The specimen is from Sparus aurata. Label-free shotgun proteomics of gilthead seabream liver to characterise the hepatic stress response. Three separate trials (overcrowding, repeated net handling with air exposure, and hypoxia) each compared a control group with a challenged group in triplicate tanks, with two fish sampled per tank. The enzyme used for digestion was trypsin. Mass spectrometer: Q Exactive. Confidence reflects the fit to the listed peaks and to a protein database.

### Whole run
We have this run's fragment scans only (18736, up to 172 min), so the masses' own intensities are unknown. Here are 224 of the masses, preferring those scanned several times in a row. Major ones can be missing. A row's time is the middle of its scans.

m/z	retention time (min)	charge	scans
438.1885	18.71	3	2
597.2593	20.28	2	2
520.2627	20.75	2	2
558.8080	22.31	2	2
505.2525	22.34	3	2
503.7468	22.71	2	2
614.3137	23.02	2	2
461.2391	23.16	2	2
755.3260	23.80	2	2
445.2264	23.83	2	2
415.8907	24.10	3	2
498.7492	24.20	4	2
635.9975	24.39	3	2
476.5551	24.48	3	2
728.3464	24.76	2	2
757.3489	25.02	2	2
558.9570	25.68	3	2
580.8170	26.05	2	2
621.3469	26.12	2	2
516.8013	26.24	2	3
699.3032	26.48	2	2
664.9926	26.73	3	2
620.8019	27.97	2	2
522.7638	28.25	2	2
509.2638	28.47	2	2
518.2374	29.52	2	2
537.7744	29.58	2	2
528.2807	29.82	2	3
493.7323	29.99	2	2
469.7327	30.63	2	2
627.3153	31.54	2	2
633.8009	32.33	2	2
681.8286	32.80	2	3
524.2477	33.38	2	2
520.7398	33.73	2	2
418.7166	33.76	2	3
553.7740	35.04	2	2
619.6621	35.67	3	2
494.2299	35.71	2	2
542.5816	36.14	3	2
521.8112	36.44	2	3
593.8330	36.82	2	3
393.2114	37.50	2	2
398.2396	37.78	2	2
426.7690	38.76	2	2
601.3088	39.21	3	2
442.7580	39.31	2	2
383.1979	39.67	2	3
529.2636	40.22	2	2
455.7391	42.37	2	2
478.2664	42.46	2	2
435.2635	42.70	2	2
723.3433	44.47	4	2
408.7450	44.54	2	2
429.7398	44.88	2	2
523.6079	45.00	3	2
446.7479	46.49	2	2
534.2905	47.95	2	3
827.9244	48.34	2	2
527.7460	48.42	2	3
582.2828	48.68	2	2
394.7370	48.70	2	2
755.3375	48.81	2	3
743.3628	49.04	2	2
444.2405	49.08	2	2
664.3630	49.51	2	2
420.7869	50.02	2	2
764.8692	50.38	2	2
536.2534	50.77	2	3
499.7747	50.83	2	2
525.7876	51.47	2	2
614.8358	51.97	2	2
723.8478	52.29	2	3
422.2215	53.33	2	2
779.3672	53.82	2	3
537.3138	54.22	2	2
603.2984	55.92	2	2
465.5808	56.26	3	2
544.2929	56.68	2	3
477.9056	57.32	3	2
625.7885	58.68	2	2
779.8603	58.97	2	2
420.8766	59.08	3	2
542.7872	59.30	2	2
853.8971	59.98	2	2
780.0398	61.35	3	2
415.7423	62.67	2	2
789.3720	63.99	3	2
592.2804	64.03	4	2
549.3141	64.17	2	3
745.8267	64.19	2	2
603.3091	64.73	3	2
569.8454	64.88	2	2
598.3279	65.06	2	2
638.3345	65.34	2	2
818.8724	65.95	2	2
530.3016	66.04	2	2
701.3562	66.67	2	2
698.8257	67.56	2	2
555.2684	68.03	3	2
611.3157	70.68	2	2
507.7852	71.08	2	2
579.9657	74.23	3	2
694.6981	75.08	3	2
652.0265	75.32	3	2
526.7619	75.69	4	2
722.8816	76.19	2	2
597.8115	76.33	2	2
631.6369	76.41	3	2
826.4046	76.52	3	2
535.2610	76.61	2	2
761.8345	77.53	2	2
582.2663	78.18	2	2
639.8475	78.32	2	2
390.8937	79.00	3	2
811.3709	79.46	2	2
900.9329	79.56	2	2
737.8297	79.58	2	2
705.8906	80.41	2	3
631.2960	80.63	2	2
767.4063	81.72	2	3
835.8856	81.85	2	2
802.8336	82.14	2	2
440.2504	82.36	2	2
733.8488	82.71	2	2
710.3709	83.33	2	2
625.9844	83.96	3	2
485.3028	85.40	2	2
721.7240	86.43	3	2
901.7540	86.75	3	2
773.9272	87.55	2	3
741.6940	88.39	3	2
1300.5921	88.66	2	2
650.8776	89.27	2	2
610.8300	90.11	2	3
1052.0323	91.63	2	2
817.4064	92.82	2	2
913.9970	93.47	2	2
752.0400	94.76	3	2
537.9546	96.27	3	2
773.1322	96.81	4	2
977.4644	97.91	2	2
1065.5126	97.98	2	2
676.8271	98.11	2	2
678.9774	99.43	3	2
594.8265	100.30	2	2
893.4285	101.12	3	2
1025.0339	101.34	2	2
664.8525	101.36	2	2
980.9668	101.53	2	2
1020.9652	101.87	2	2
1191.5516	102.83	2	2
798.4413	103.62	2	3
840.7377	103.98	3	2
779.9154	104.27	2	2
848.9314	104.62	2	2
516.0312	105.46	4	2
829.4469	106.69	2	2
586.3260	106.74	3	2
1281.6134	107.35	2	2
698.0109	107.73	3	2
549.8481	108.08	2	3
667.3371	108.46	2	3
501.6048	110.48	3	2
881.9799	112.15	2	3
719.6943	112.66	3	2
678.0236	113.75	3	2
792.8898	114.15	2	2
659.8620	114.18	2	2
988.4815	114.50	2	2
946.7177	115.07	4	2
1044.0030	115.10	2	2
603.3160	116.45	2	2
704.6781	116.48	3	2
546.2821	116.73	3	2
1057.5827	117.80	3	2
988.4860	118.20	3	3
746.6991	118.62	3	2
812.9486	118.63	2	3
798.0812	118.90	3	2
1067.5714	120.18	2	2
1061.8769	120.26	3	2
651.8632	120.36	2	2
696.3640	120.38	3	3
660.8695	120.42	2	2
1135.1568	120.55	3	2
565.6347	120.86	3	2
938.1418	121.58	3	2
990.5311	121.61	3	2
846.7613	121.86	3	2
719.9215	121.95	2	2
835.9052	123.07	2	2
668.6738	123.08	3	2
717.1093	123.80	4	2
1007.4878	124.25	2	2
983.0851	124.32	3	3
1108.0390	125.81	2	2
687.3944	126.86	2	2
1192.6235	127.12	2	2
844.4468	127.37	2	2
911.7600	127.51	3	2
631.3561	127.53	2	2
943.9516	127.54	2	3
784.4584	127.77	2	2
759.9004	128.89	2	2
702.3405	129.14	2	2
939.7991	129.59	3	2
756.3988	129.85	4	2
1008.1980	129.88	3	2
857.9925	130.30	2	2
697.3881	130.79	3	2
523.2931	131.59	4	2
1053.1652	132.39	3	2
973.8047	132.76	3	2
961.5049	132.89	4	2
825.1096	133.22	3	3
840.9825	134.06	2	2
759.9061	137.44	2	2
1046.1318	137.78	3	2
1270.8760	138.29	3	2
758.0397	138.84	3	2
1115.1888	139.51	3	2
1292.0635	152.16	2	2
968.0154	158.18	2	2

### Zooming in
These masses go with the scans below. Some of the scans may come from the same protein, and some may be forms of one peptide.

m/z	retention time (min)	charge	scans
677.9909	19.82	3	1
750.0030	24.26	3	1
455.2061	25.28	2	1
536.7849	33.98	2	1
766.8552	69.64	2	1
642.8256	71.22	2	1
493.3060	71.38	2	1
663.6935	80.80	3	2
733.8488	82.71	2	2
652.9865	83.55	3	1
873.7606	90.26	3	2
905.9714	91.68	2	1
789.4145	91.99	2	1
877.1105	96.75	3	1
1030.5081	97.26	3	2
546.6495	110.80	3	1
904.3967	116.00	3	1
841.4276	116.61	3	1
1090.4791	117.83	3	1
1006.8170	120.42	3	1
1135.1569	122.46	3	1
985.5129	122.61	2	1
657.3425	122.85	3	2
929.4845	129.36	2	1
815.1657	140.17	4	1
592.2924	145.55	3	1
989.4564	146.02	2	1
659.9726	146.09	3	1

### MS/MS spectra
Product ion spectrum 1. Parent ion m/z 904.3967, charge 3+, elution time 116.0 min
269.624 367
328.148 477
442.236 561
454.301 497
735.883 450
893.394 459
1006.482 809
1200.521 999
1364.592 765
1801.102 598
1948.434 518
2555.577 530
Assignments: 1200.521 -> y10+, 328.148 -> b3+ +[Acetyl]-ADV, 1006.482 -> b9+, 1364.592 -> b13+
Best hit: [Acetyl]-ADVLDLHEAGGEDFPMDEDESIHK, 60%
Protein: RNA-binding protein 8A (RBM8A, A0A671W2Q3), if the peptide is right

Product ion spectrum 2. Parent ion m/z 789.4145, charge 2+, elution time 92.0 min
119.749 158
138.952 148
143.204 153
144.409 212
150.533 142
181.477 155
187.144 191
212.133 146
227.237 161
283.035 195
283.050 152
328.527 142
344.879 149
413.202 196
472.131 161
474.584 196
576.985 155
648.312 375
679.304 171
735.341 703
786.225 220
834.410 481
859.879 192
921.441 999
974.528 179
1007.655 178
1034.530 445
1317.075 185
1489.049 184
Assignments: 648.312 -> y6+, 735.341 -> y7+ +S, 834.410 -> y8+ +V, 921.441 -> y9+ +S, 1034.530 -> y10+ +L, 413.202 -> b4-H2O+, 187.144 -> a2+
Best hit: LTESLLSVSPSGMTR, 90%
Protein: 4-aminobutyrate aminotransferase, mitochondrial (ABAT, A0A671UYV3)

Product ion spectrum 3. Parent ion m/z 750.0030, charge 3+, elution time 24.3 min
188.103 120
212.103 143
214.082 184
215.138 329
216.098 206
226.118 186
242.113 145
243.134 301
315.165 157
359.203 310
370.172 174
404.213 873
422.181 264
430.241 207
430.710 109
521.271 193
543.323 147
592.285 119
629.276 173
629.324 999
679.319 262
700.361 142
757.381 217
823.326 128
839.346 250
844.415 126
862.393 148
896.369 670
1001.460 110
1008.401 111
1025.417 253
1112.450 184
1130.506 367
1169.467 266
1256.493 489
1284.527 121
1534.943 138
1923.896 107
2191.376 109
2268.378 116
Assignments: 592.285 -> y5+, 215.138 -> b2+ +TL, 629.324 -> b5+ +REE, 315.165 -> b5++, 757.381 -> b6+ +Q
Best hit: TLREEQEEEEGVEPGSSWR as its M+1 isotope, 35%; TLREEQ[Deamidated]EEEEGVEPGSSWR, 10%
Either deamidation, or the instrument picked a heavier isotope.
Protein: GRB10 interacting GYF protein 1 (GIGYF1, A0A671UWX5), if the peptide is right

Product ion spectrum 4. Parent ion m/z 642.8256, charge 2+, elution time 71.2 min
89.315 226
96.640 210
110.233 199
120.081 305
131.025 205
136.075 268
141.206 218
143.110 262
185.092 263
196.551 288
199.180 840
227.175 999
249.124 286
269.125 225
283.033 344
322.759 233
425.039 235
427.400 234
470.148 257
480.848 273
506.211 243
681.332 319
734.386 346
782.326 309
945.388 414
Assignments: 782.326 -> y6+, 945.388 -> y7+ +Y, 227.175 -> b2+ +IL, 199.180 -> a2+, 136.075 -> immonium Y
Best hit: ILLYTNTC[Carbamidomethyl]MR, 90%
Protein: Reticulon (RTN1, A0A671WDF5)

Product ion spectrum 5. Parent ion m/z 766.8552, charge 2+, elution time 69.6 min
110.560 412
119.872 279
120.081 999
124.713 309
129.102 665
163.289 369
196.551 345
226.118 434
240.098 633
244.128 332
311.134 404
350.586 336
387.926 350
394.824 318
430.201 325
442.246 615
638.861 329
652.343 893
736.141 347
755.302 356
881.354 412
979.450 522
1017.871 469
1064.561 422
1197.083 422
Assignments: 244.128 -> b2+ +KD, 881.354 -> b7+, 129.102 -> y1-H2O+, 226.118 -> b2-H2O+, 120.081 -> immonium F
Best hit: KDTC[Carbamidomethyl]NFDKEFTK, 60%
Protein: Protein kinase C (PRKCB, A0A671XSS0), if the peptide is right

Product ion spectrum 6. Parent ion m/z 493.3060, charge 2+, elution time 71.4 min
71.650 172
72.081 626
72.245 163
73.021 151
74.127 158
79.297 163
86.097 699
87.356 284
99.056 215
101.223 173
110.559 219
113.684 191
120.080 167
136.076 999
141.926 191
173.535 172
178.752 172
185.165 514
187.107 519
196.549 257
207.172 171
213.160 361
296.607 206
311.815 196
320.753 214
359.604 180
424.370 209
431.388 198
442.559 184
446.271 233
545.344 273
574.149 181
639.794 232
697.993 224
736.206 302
Assignments: 446.271 -> y4+, 545.344 -> y5+ +V, 213.160 -> b2+ +VL, 185.165 -> a2+, 72.081 -> immonium V, 86.097 -> immonium L/I
Best hit: VLVEVLASR, 90%
Protein: Annexin (ANXA5, A0A671YXJ0)

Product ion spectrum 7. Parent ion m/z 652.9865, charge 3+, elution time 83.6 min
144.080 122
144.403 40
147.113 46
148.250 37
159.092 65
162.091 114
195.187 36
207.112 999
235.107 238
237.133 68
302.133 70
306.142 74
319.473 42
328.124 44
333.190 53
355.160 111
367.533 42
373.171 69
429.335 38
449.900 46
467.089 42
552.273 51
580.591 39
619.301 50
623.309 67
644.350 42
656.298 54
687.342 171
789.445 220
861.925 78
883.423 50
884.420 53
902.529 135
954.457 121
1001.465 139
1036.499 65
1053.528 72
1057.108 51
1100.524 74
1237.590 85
Assignments: 147.113 -> y1+ +K, 333.190 -> y2+ +W, 687.342 -> y5+ +PEQ, 1001.465 -> y8+ +GQE, 1100.524 -> y9+ +V, 1237.590 -> y10+ +H, 619.301 -> y10++, 861.925 -> y15++, 235.107 -> b2+ +SF, 306.142 -> b3+ +A, 207.112 -> a2+, 237.133 -> int. HV, 302.133 -> int. ATE, 355.160 -> int. QEP, 373.171 -> int. ATEA, 159.092 -> immonium W
Best hit: SFATEAIHVGQEPEQWK, 99%
Protein: Cystathionine gamma-lyase (CTH, A0A671Z3I2)

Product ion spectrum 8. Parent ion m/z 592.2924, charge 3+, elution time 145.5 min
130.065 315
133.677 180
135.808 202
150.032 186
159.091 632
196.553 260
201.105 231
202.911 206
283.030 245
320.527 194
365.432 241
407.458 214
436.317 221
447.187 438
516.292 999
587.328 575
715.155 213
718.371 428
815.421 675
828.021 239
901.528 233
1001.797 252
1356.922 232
Assignments: 516.292 -> y4+, 587.328 -> y5+ +A, 718.371 -> y6+ +M, 815.421 -> y7+ +P, 447.187 -> int. PSFD, 159.091 -> immonium W
Best hit: LDVPSFDWPMAPFPR, 90%
Protein: 4-aminobutyrate aminotransferase, mitochondrial (ABAT, A0A671UYV3)

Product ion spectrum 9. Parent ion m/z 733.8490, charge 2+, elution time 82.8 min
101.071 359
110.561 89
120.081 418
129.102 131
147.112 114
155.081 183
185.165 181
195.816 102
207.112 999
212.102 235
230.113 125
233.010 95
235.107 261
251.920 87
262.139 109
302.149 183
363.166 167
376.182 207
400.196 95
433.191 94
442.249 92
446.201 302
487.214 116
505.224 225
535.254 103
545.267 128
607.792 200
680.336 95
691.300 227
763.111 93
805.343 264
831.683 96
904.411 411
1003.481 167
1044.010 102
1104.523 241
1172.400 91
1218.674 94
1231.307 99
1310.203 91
Assignments: 147.112 -> y1+ +K, 262.139 -> y2+ +D, 376.182 -> y3+ +N, 505.224 -> y4+ +E, 691.300 -> y5+ +W, 805.343 -> y6+ +N, 904.411 -> y7+ +V, 1003.481 -> y8+ +V, 1104.523 -> y9+ +T, 235.107 -> b2+ +SF, 363.166 -> b3+ +Q, 129.102 -> y1-H2O+, 487.214 -> y4-H2O+, 607.792 -> y10-H2O++, 446.201 -> b4-H2O+, 545.267 -> b5-H2O+, 207.112 -> a2+, 212.102 -> int. QT-H2O, 230.113 -> int. QT, 400.196 -> int. VNW, 101.071 -> immonium Q, 120.081 -> immonium F
Best hit: SFQTVVNWENDK, 99%
Protein: Cellular retinoic acid-binding protein 1 (RBP7, A0A671WE28)

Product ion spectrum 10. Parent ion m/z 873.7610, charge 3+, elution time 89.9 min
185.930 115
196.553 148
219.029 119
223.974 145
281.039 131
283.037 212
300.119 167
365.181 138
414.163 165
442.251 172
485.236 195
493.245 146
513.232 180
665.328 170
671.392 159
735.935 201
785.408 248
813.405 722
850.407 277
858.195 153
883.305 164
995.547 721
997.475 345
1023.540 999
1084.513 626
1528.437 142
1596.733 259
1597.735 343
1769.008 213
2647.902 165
Assignments: 365.181 -> y3+ +MSK, 493.245 -> y4+ +Q, 665.328 -> y6+ +AT, 850.407 -> y8+ +GQ, 997.475 -> y9+ +F, 1084.513 -> y10+ +S, 1596.733 -> y15+, 813.405 -> b7+, 1023.540 -> b9+ +PI, 785.408 -> a7+, 995.547 -> a9+, 300.119 -> int. PDS, 414.163 -> int. PDSN, 513.232 -> int. PDSNV, 1597.735 -> y15+ M+1
Best hit: NNRPTMVPIPDSNVSFGQATQMSK, 90%
Protein: Metalloendopeptidase (LOC115580127, A0A671UHR6)

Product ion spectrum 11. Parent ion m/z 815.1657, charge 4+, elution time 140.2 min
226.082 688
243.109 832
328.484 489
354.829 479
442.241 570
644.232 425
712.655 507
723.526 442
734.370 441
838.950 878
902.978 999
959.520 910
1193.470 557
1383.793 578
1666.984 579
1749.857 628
Assignments: 838.950 -> y14++, 902.978 -> y15++ +Q, 959.520 -> y16++ +L, 243.109 -> b2+ +QN, 226.082 -> b2-NH3+, 442.241 -> int. AVRD
Best hit: QNPYAC[Carbamidomethyl]HENLLLQQETAAVRDELLLYR, 60%
Protein: N-acetyltaurine hydrolase (PTER, A0A671VWX0), if the peptide is right

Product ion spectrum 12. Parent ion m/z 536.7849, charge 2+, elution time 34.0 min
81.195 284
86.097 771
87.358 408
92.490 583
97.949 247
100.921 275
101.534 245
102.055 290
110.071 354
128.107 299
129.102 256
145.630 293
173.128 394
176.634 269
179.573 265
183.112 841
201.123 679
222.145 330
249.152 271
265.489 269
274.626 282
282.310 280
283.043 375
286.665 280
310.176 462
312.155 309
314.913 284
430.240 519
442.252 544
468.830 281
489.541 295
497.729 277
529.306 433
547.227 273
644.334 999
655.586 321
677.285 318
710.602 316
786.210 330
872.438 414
Assignments: 430.240 -> y4+, 529.306 -> y5+ +V, 644.334 -> y6+ +D, 872.438 -> y8+ +EV, 201.123 -> b2+ +VT, 183.112 -> b2-H2O+, 312.155 -> b3-H2O+, 173.128 -> a2+, 102.055 -> immonium E
Best hit: VTEVDVSAPR, 90%
Protein: Pdgfa associated protein 1a (pdap1a, A0A671ULR3)

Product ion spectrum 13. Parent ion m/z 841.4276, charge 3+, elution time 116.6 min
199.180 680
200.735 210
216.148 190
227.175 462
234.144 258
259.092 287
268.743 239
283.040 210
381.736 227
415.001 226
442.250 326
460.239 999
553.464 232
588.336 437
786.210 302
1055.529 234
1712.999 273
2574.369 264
Assignments: 234.144 -> y2+ +SK, 460.239 -> y4+ +PE, 588.336 -> y5+ +K, 227.175 -> b2+ +IL, 199.180 -> a2+, 259.092 -> int. EE
Best hit: ILEEEVGEIQQSGDFFIKPESK, 60%
Protein: H/ACA ribonucleoprotein complex subunit DKC1 (dkc1, A0A671YGE6), if the peptide is right

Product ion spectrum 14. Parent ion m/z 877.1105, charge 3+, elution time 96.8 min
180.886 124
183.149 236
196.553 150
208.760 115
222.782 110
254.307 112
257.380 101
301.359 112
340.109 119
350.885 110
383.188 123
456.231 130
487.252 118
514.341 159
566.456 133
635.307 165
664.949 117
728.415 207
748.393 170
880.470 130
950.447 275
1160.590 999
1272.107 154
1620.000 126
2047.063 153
Assignments: 635.307 -> y6+, 748.393 -> y7+ +I, 950.447 -> y9+ +SD, 1160.590 -> y11+ +PI, 880.470 -> b9+
Best hit: AAPAHTIFASNTSSLPISDIASSTNR, 60%
Protein: 3-hydroxyacyl-CoA dehydrogenase (HADH, A0A671WSK9), if the peptide is right

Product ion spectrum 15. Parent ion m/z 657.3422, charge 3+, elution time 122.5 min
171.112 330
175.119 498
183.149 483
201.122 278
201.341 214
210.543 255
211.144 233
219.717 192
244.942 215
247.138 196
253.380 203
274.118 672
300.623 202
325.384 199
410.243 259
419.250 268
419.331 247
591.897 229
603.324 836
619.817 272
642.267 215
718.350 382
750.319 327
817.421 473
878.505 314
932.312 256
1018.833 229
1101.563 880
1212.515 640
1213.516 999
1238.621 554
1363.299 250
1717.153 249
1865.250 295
Assignments: 175.119 -> y1+ +R, 603.324 -> y4+ +LWE, 718.350 -> y5+ +D, 817.421 -> y6+ +V, 1101.563 -> y9+ +GNI, 1238.621 -> y10+ +H, 619.817 -> y10++, 171.112 -> a2+
Best hit: TPLSLGYHGNIVDLWER, 90%
Protein: Urocanate hydratase (UROC1, A0A671VXR9)

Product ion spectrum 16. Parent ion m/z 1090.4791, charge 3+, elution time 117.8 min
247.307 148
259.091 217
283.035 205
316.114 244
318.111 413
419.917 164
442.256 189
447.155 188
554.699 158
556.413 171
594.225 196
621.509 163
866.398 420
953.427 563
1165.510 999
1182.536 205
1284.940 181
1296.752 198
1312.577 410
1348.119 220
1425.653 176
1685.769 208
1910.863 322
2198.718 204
Assignments: 866.398 -> y8+, 953.427 -> y9+ +S, 1165.510 -> y11+ +PD, 1312.577 -> y12+ +F, 1425.653 -> y13+ +I, 1685.769 -> y15+ +PY, 1910.863 -> y17+ +PQ, 318.111 -> b3+ +MGE, 447.155 -> b4+ +E, 259.091 -> int. EE, 316.114 -> int. GEE
Best hit: MGEEEFWANQHPQPYIFPDSPGGTSYER, 90%
Protein: NADH dehydrogenase [ubiquinone] 1 beta subcomplex subunit 9 (NDUFB9, A0A0F6MX47)

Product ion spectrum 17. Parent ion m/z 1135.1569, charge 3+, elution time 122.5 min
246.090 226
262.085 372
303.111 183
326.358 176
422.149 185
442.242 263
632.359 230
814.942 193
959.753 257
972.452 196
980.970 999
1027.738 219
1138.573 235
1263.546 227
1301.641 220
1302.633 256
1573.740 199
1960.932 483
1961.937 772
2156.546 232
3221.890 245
Assignments: 632.359 -> y6+, 1138.573 -> y11+, 1301.641 -> y12+ +Y, 1960.932 -> y19+, 980.970 -> y19++, 246.090 -> b2+ +NM, 303.111 -> b3+ +G, 972.452 -> y19-NH3++, 1961.937 -> y19+ M+1
Best hit: NMGM[Oxidation]SGENADAWYPPGHGDVYASFSNSGLLDK, 45%; NM[Oxidation]GMSGENADAWYPPGHGDVYASFSNSGLLDK, 10%
Same sequence; the site is what is uncertain.
Protein: UTP--glucose-1-phosphate uridylyltransferase (UGP2, A0A671WT44), if the peptide is right

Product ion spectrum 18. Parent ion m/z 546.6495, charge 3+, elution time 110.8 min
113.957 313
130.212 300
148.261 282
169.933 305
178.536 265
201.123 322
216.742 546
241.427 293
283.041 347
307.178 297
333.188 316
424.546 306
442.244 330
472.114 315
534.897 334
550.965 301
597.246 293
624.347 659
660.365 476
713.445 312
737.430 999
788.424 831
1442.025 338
Assignments: 333.188 -> y3+ +SAR, 660.365 -> y6+ +DVL, 788.424 -> y7+ +Q, 624.347 -> b6+, 737.430 -> b7+ +I
Best hit: KPQAAQILQDVLSAR, 90%
Protein: Cysteine--tRNA ligase, cytoplasmic (CARS1, A0A671X7Q2)

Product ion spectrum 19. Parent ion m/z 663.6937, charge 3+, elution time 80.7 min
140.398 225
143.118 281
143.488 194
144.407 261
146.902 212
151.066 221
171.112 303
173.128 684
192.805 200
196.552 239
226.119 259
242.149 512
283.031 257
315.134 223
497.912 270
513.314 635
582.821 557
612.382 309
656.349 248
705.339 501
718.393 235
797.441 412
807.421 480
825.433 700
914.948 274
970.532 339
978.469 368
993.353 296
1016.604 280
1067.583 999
Assignments: 513.314 -> y4+, 612.382 -> y5+ +V, 970.532 -> y9+, 1067.583 -> y10+ +P, 582.821 -> y11++ +P, 825.433 -> b7+, 807.421 -> b7-H2O+, 797.441 -> a7+, 226.119 -> int. PAG
Best hit: RVQPAWSPPAGTEVPQLR, 90%
Protein: Cysteine--tRNA ligase, cytoplasmic (CARS1, A0A671X7Q2)

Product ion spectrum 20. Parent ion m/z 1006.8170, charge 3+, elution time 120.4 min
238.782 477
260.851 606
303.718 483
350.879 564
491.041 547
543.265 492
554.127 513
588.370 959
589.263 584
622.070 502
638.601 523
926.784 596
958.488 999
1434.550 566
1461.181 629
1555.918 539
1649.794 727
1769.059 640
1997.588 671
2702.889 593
Assignments: none made
Best hit: not identified

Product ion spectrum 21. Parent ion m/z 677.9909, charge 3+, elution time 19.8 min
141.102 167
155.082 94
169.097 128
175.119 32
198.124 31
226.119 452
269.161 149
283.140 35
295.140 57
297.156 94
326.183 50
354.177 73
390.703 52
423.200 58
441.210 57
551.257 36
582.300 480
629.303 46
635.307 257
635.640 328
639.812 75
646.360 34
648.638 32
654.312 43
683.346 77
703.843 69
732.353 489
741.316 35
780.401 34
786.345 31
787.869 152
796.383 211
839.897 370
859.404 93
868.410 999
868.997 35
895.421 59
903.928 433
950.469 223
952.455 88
Assignments: 175.119 -> y1+ +R, 683.346 -> y7+, 780.401 -> y8+ +P, 390.703 -> y8++, 950.469 -> y10+ +P[Oxidation]G, 582.300 -> y12++ +GR, 639.812 -> y13++ +D, 703.843 -> y14++ +Q, 732.353 -> y15++ +G, 796.383 -> y16++ +Q, 839.897 -> y17++ +S, 868.410 -> y18++ +G, 903.928 -> y19++ +A, 952.455 -> y20++ +P, 635.307 -> y20+++, 654.312 -> y21+++ +G, 226.119 -> b3+ +AGP, 297.156 -> b4+ +A, 354.177 -> b5+ +G, 441.210 -> b6+ +S, 787.869 -> y16-NH3++, 859.404 -> y18-H2O++, 895.421 -> y19-NH3++, 423.200 -> b6-H2O+, 551.257 -> b7-H2O+, 198.124 -> a3+, 269.161 -> a4+, 326.183 -> a5+, 141.102 -> int. PA-CO, 155.082 -> int. GP, 169.097 -> int. PA, 283.140 -> int. GPAG, 635.640 -> y20+++ M+1
Best hit: AGPAGSQGQDGRP[Oxidation]GPP[Oxidation]GPSGPR, 65%
Protein: Collagen, type I, alpha 1b (COL1A1, A0A671YFV1), if the peptide is right

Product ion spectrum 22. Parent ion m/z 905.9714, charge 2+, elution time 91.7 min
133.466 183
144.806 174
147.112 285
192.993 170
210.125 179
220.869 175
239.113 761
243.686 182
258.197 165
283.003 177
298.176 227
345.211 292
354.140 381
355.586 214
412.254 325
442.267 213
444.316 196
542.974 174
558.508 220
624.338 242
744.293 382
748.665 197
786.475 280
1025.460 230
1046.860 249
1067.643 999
Assignments: 147.112 -> y1+ +K, 444.316 -> y4+ +IAI, 786.475 -> y8+, 1067.643 -> y11+ +PAL, 239.113 -> b2+ +TH, 354.140 -> b3+ +D, 744.293 -> b6+ +FNE, 1025.460 -> b9+ +PAL
Best hit: THDFNEPALIGGDIAIK, 90%
Protein: Metalloendopeptidase (LOC115580127, A0A671UHR6)

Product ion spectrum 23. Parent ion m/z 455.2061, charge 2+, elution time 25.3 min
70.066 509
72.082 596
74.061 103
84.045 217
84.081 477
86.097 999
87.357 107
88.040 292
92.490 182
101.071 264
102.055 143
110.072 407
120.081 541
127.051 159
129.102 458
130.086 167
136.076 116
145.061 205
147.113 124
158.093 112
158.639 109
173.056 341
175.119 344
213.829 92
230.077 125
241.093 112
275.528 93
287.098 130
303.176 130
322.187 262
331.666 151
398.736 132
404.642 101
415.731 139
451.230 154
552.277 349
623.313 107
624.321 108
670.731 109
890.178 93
Assignments: 175.119 -> y1+ +R, 322.187 -> y2+ +F, 451.230 -> y3+ +E, 552.277 -> y4+ +T, 623.313 -> y5+ +A, 173.056 -> b2+ +DG, 230.077 -> b3+ +G, 287.098 -> b4+ +G, 158.093 -> y1-NH3+, 331.666 -> y6-H2O++, 88.040 -> a1+, 145.061 -> a2+, 74.061 -> immonium T, 84.045 -> immonium E-H2O, 102.055 -> immonium E, 120.081 -> immonium F
Best hit: DGGGATEFR, 99%
Protein: Urocanate hydratase (UROC1, A0A671VXR9)

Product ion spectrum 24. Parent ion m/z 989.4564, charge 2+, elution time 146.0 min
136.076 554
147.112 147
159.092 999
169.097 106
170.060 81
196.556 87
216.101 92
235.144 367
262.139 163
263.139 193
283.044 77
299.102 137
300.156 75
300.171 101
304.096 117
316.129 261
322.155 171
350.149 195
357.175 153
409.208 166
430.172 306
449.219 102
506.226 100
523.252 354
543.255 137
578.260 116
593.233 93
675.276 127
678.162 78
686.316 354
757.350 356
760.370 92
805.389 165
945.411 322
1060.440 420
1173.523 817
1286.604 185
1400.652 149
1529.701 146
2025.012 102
Assignments: 147.112 -> y1+ +K, 262.139 -> y2+ +D, 409.208 -> y3+ +F, 523.252 -> y4+ +N, 686.316 -> y5+ +Y, 757.350 -> y6+ +A, 945.411 -> y8+ +GM, 1060.440 -> y9+ +D, 1173.523 -> y10+ +I, 1286.604 -> y11+ +I, 1400.652 -> y12+ +N, 1529.701 -> y13+ +E, 263.139 -> b2+ +VY, 449.219 -> b3+ +W, 578.260 -> b4+ +E, 805.389 -> b6+ +NI, 506.226 -> y4-NH3+, 675.276 -> b5-NH3+, 235.144 -> a2+, 304.096 -> int. DGM, 316.129 -> int. WE, 322.155 -> int. YW-CO, 350.149 -> int. YW, 357.175 -> int. ENI, 430.172 -> int. WEN, 543.255 -> int. WENI, 593.233 -> int. YWEN, 136.076 -> immonium Y, 159.092 -> immonium W
Best hit: VYWENIIDGMAYNFDK, 99%
Protein: Metalloendopeptidase (LOC115580127, A0A671UHR6)

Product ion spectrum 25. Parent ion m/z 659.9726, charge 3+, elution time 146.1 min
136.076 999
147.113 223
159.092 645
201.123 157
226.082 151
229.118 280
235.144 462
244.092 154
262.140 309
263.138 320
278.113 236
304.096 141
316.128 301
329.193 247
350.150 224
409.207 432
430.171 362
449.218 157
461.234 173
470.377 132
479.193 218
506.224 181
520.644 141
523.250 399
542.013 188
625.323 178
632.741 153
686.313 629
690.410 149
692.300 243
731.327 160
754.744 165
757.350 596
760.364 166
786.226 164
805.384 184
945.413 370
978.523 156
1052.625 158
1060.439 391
Same neutral mass as scan 24, at another charge and at about the same time. Recurring here: scan 24's y1+, y2+, y3+, y4+, y5+, y6+, y8+ and y9+.
Assignments: 147.113 -> y1+ +K, 262.140 -> y2+ +D, 409.207 -> y3+ +F, 523.250 -> y4+ +N, 686.313 -> y5+ +Y, 757.350 -> y6+ +A, 945.413 -> y8+ +GM, 1060.439 -> y9+ +D, 263.138 -> b2+ +VY, 449.218 -> b3+ +W, 692.300 -> b5+ +EN, 805.384 -> b6+ +I, 506.224 -> y4-NH3+, 235.144 -> a2+, 201.123 -> int. ID-CO, 226.082 -> int. EN-H2O, 229.118 -> int. ID, 244.092 -> int. EN, 278.113 -> int. YN, 304.096 -> int. DGM, 316.128 -> int. WE, 350.150 -> int. YW, 430.171 -> int. WEN, 479.193 -> int. YWE, 136.076 -> immonium Y, 159.092 -> immonium W
Best hit: VYWENIIDGMAYNFDK, 99%
Protein: Metalloendopeptidase (LOC115580127, A0A671UHR6)

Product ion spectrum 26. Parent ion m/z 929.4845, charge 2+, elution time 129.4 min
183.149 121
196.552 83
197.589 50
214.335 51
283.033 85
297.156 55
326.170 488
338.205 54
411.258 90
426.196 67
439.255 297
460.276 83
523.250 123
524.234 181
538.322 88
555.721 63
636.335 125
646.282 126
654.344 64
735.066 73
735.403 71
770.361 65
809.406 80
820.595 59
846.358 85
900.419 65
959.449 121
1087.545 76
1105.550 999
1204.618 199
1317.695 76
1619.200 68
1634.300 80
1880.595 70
Assignments: 460.276 -> y4+, 809.406 -> y7+ +SFD, 1105.550 -> y11+, 1204.618 -> y12+ +V, 1317.695 -> y13+ +I, 654.344 -> b6+, 1087.545 -> y11-H2O+, 523.250 -> b5-H2O+, 524.234 -> b5-NH3+, 636.335 -> b6-H2O+, 735.403 -> b7-H2O+, 297.156 -> int. PGAA, 326.170 -> int. PID, 439.255 -> int. PIDI, 538.322 -> int. PIDIV
Best hit: QSPIDIVPGAASFDAELK, 90%
Protein: Carbonic anhydrase (LOC115570135, A0A671WE83)

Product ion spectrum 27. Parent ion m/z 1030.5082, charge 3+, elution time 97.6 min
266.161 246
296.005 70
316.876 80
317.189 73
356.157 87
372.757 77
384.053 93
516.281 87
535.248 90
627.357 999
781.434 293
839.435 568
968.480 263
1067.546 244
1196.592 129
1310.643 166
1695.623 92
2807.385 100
Assignments: 627.357 -> y5+, 839.435 -> y7+ +PD, 968.480 -> y8+ +E, 1067.546 -> y9+ +V, 1196.592 -> y10+ +E, 1310.643 -> y11+ +N, 266.161 -> b2+ +HK, 781.434 -> b7+, 356.157 -> int. PSGN, 516.281 -> int. PFTAV
Best hit: HKPFTAVPSGNLTENWNEVEPDPNQLR, 90%
Protein: Homogentisate 1,2-dioxygenase (HGD, A0A671WMF0)

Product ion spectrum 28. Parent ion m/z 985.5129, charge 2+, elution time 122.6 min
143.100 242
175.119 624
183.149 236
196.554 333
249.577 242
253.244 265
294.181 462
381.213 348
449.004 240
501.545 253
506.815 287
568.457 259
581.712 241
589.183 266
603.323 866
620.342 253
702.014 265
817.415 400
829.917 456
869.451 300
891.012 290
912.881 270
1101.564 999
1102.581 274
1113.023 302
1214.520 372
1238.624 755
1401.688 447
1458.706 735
The same neutral mass as scan 15, at another charge and at about the same time. Recurring here: that scan's y1+, y4+, y6+, y9+ and y10+.
Assignments: 175.119 -> y1+ +R, 603.323 -> y4+ +LWE, 817.415 -> y6+ +VD, 1101.564 -> y9+ +GNI, 1238.624 -> y10+ +H, 1401.688 -> y11+ +Y, 1458.706 -> y12+ +G, 829.917 -> y14++ +SL, 869.451 -> b8+, 294.181 -> b3-H2O+, 381.213 -> b4-H2O+
Best hit: TPLSLGYHGNIVDLWER, 99%
Protein: Urocanate hydratase (UROC1, A0A671VXR9)

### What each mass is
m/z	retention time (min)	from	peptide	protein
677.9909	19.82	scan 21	AGPAGSQGQDGRP[Oxidation]GPP[Oxidation]GPSGPR (uncertain)	COL1A1, if the peptide is right
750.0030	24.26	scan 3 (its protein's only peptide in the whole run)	TLREEQEEEEGVEPGSSWR as its M+1 isotope (only a guess)	GIGYF1, if the peptide is right (rests on one peptide)
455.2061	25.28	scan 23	DGGGATEFR	UROC1
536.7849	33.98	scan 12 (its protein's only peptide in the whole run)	VTEVDVSAPR	pdap1a (rests on one peptide)
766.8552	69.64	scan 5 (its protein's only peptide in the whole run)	KDTC[Carbamidomethyl]NFDKEFTK (uncertain)	PRKCB, if the peptide is right (rests on one peptide)
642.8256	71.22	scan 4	ILLYTNTC[Carbamidomethyl]MR	RTN1
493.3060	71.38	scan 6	VLVEVLASR	ANXA5
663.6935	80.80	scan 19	RVQPAWSPPAGTEVPQLR	CARS1
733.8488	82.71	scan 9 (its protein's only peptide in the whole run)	SFQTVVNWENDK	RBP7 (rests on one peptide)
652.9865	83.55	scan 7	SFATEAIHVGQEPEQWK	CTH
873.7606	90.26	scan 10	NNRPTMVPIPDSNVSFGQATQMSK	Metalloendopeptidase (A0A671UHR6)
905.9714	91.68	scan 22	THDFNEPALIGGDIAIK	Metalloendopeptidase (A0A671UHR6)
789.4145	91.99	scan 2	LTESLLSVSPSGMTR	ABAT
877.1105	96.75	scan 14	AAPAHTIFASNTSSLPISDIASSTNR (uncertain)	HADH, if the peptide is right
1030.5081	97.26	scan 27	HKPFTAVPSGNLTENWNEVEPDPNQLR	HGD
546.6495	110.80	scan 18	KPQAAQILQDVLSAR	CARS1
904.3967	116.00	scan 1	[Acetyl]-ADVLDLHEAGGEDFPMDEDESIHK (uncertain)	RBM8A, if the peptide is right
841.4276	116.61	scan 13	ILEEEVGEIQQSGDFFIKPESK (uncertain)	dkc1, if the peptide is right
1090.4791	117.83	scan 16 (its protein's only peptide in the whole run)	MGEEEFWANQHPQPYIFPDSPGGTSYER	NDUFB9 (rests on one peptide)
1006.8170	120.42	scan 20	unassigned	-
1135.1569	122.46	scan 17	NMGM[Oxidation]SGENADAWYPPGHGDVYASFSNSGLLDK (only a guess)	UGP2, if the peptide is right
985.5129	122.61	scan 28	TPLSLGYHGNIVDLWER	UROC1
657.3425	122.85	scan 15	TPLSLGYHGNIVDLWER	UROC1
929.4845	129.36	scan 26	QSPIDIVPGAASFDAELK	Carbonic anhydrase (A0A671WE83)
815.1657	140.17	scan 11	QNPYAC[Carbamidomethyl]HENLLLQQETAAVRDELLLYR (uncertain)	PTER, if the peptide is right
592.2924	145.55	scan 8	LDVPSFDWPMAPFPR	ABAT
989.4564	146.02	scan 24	VYWENIIDGMAYNFDK	Metalloendopeptidase (A0A671UHR6)
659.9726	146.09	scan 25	VYWENIIDGMAYNFDK	Metalloendopeptidase (A0A671UHR6)

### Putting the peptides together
- Scans 2 and 8: 2 peptides of 4-aminobutyrate aminotransferase, mitochondrial (ABAT, A0A671UYV3). These scans cover residues 143-157 and 236-250 of its 512 residues.
- Scans 10, 22, 24 and 25: 3 peptides of Metalloendopeptidase (LOC115580127, A0A671UHR6). These scans cover residues 48-64, 192-207 and 233-256 of its 268 residues.
- Scans 15, 23 and 28: 2 peptides of Urocanate hydratase (UROC1, A0A671VXR9). These scans cover residues 324-340 and 437-445 of its 691 residues.
- Scans 18 and 19: 2 peptides of Cysteine--tRNA ligase, cytoplasmic (CARS1, A0A671X7Q2). These scans cover residues 100-117 and 206-220 of its 832 residues.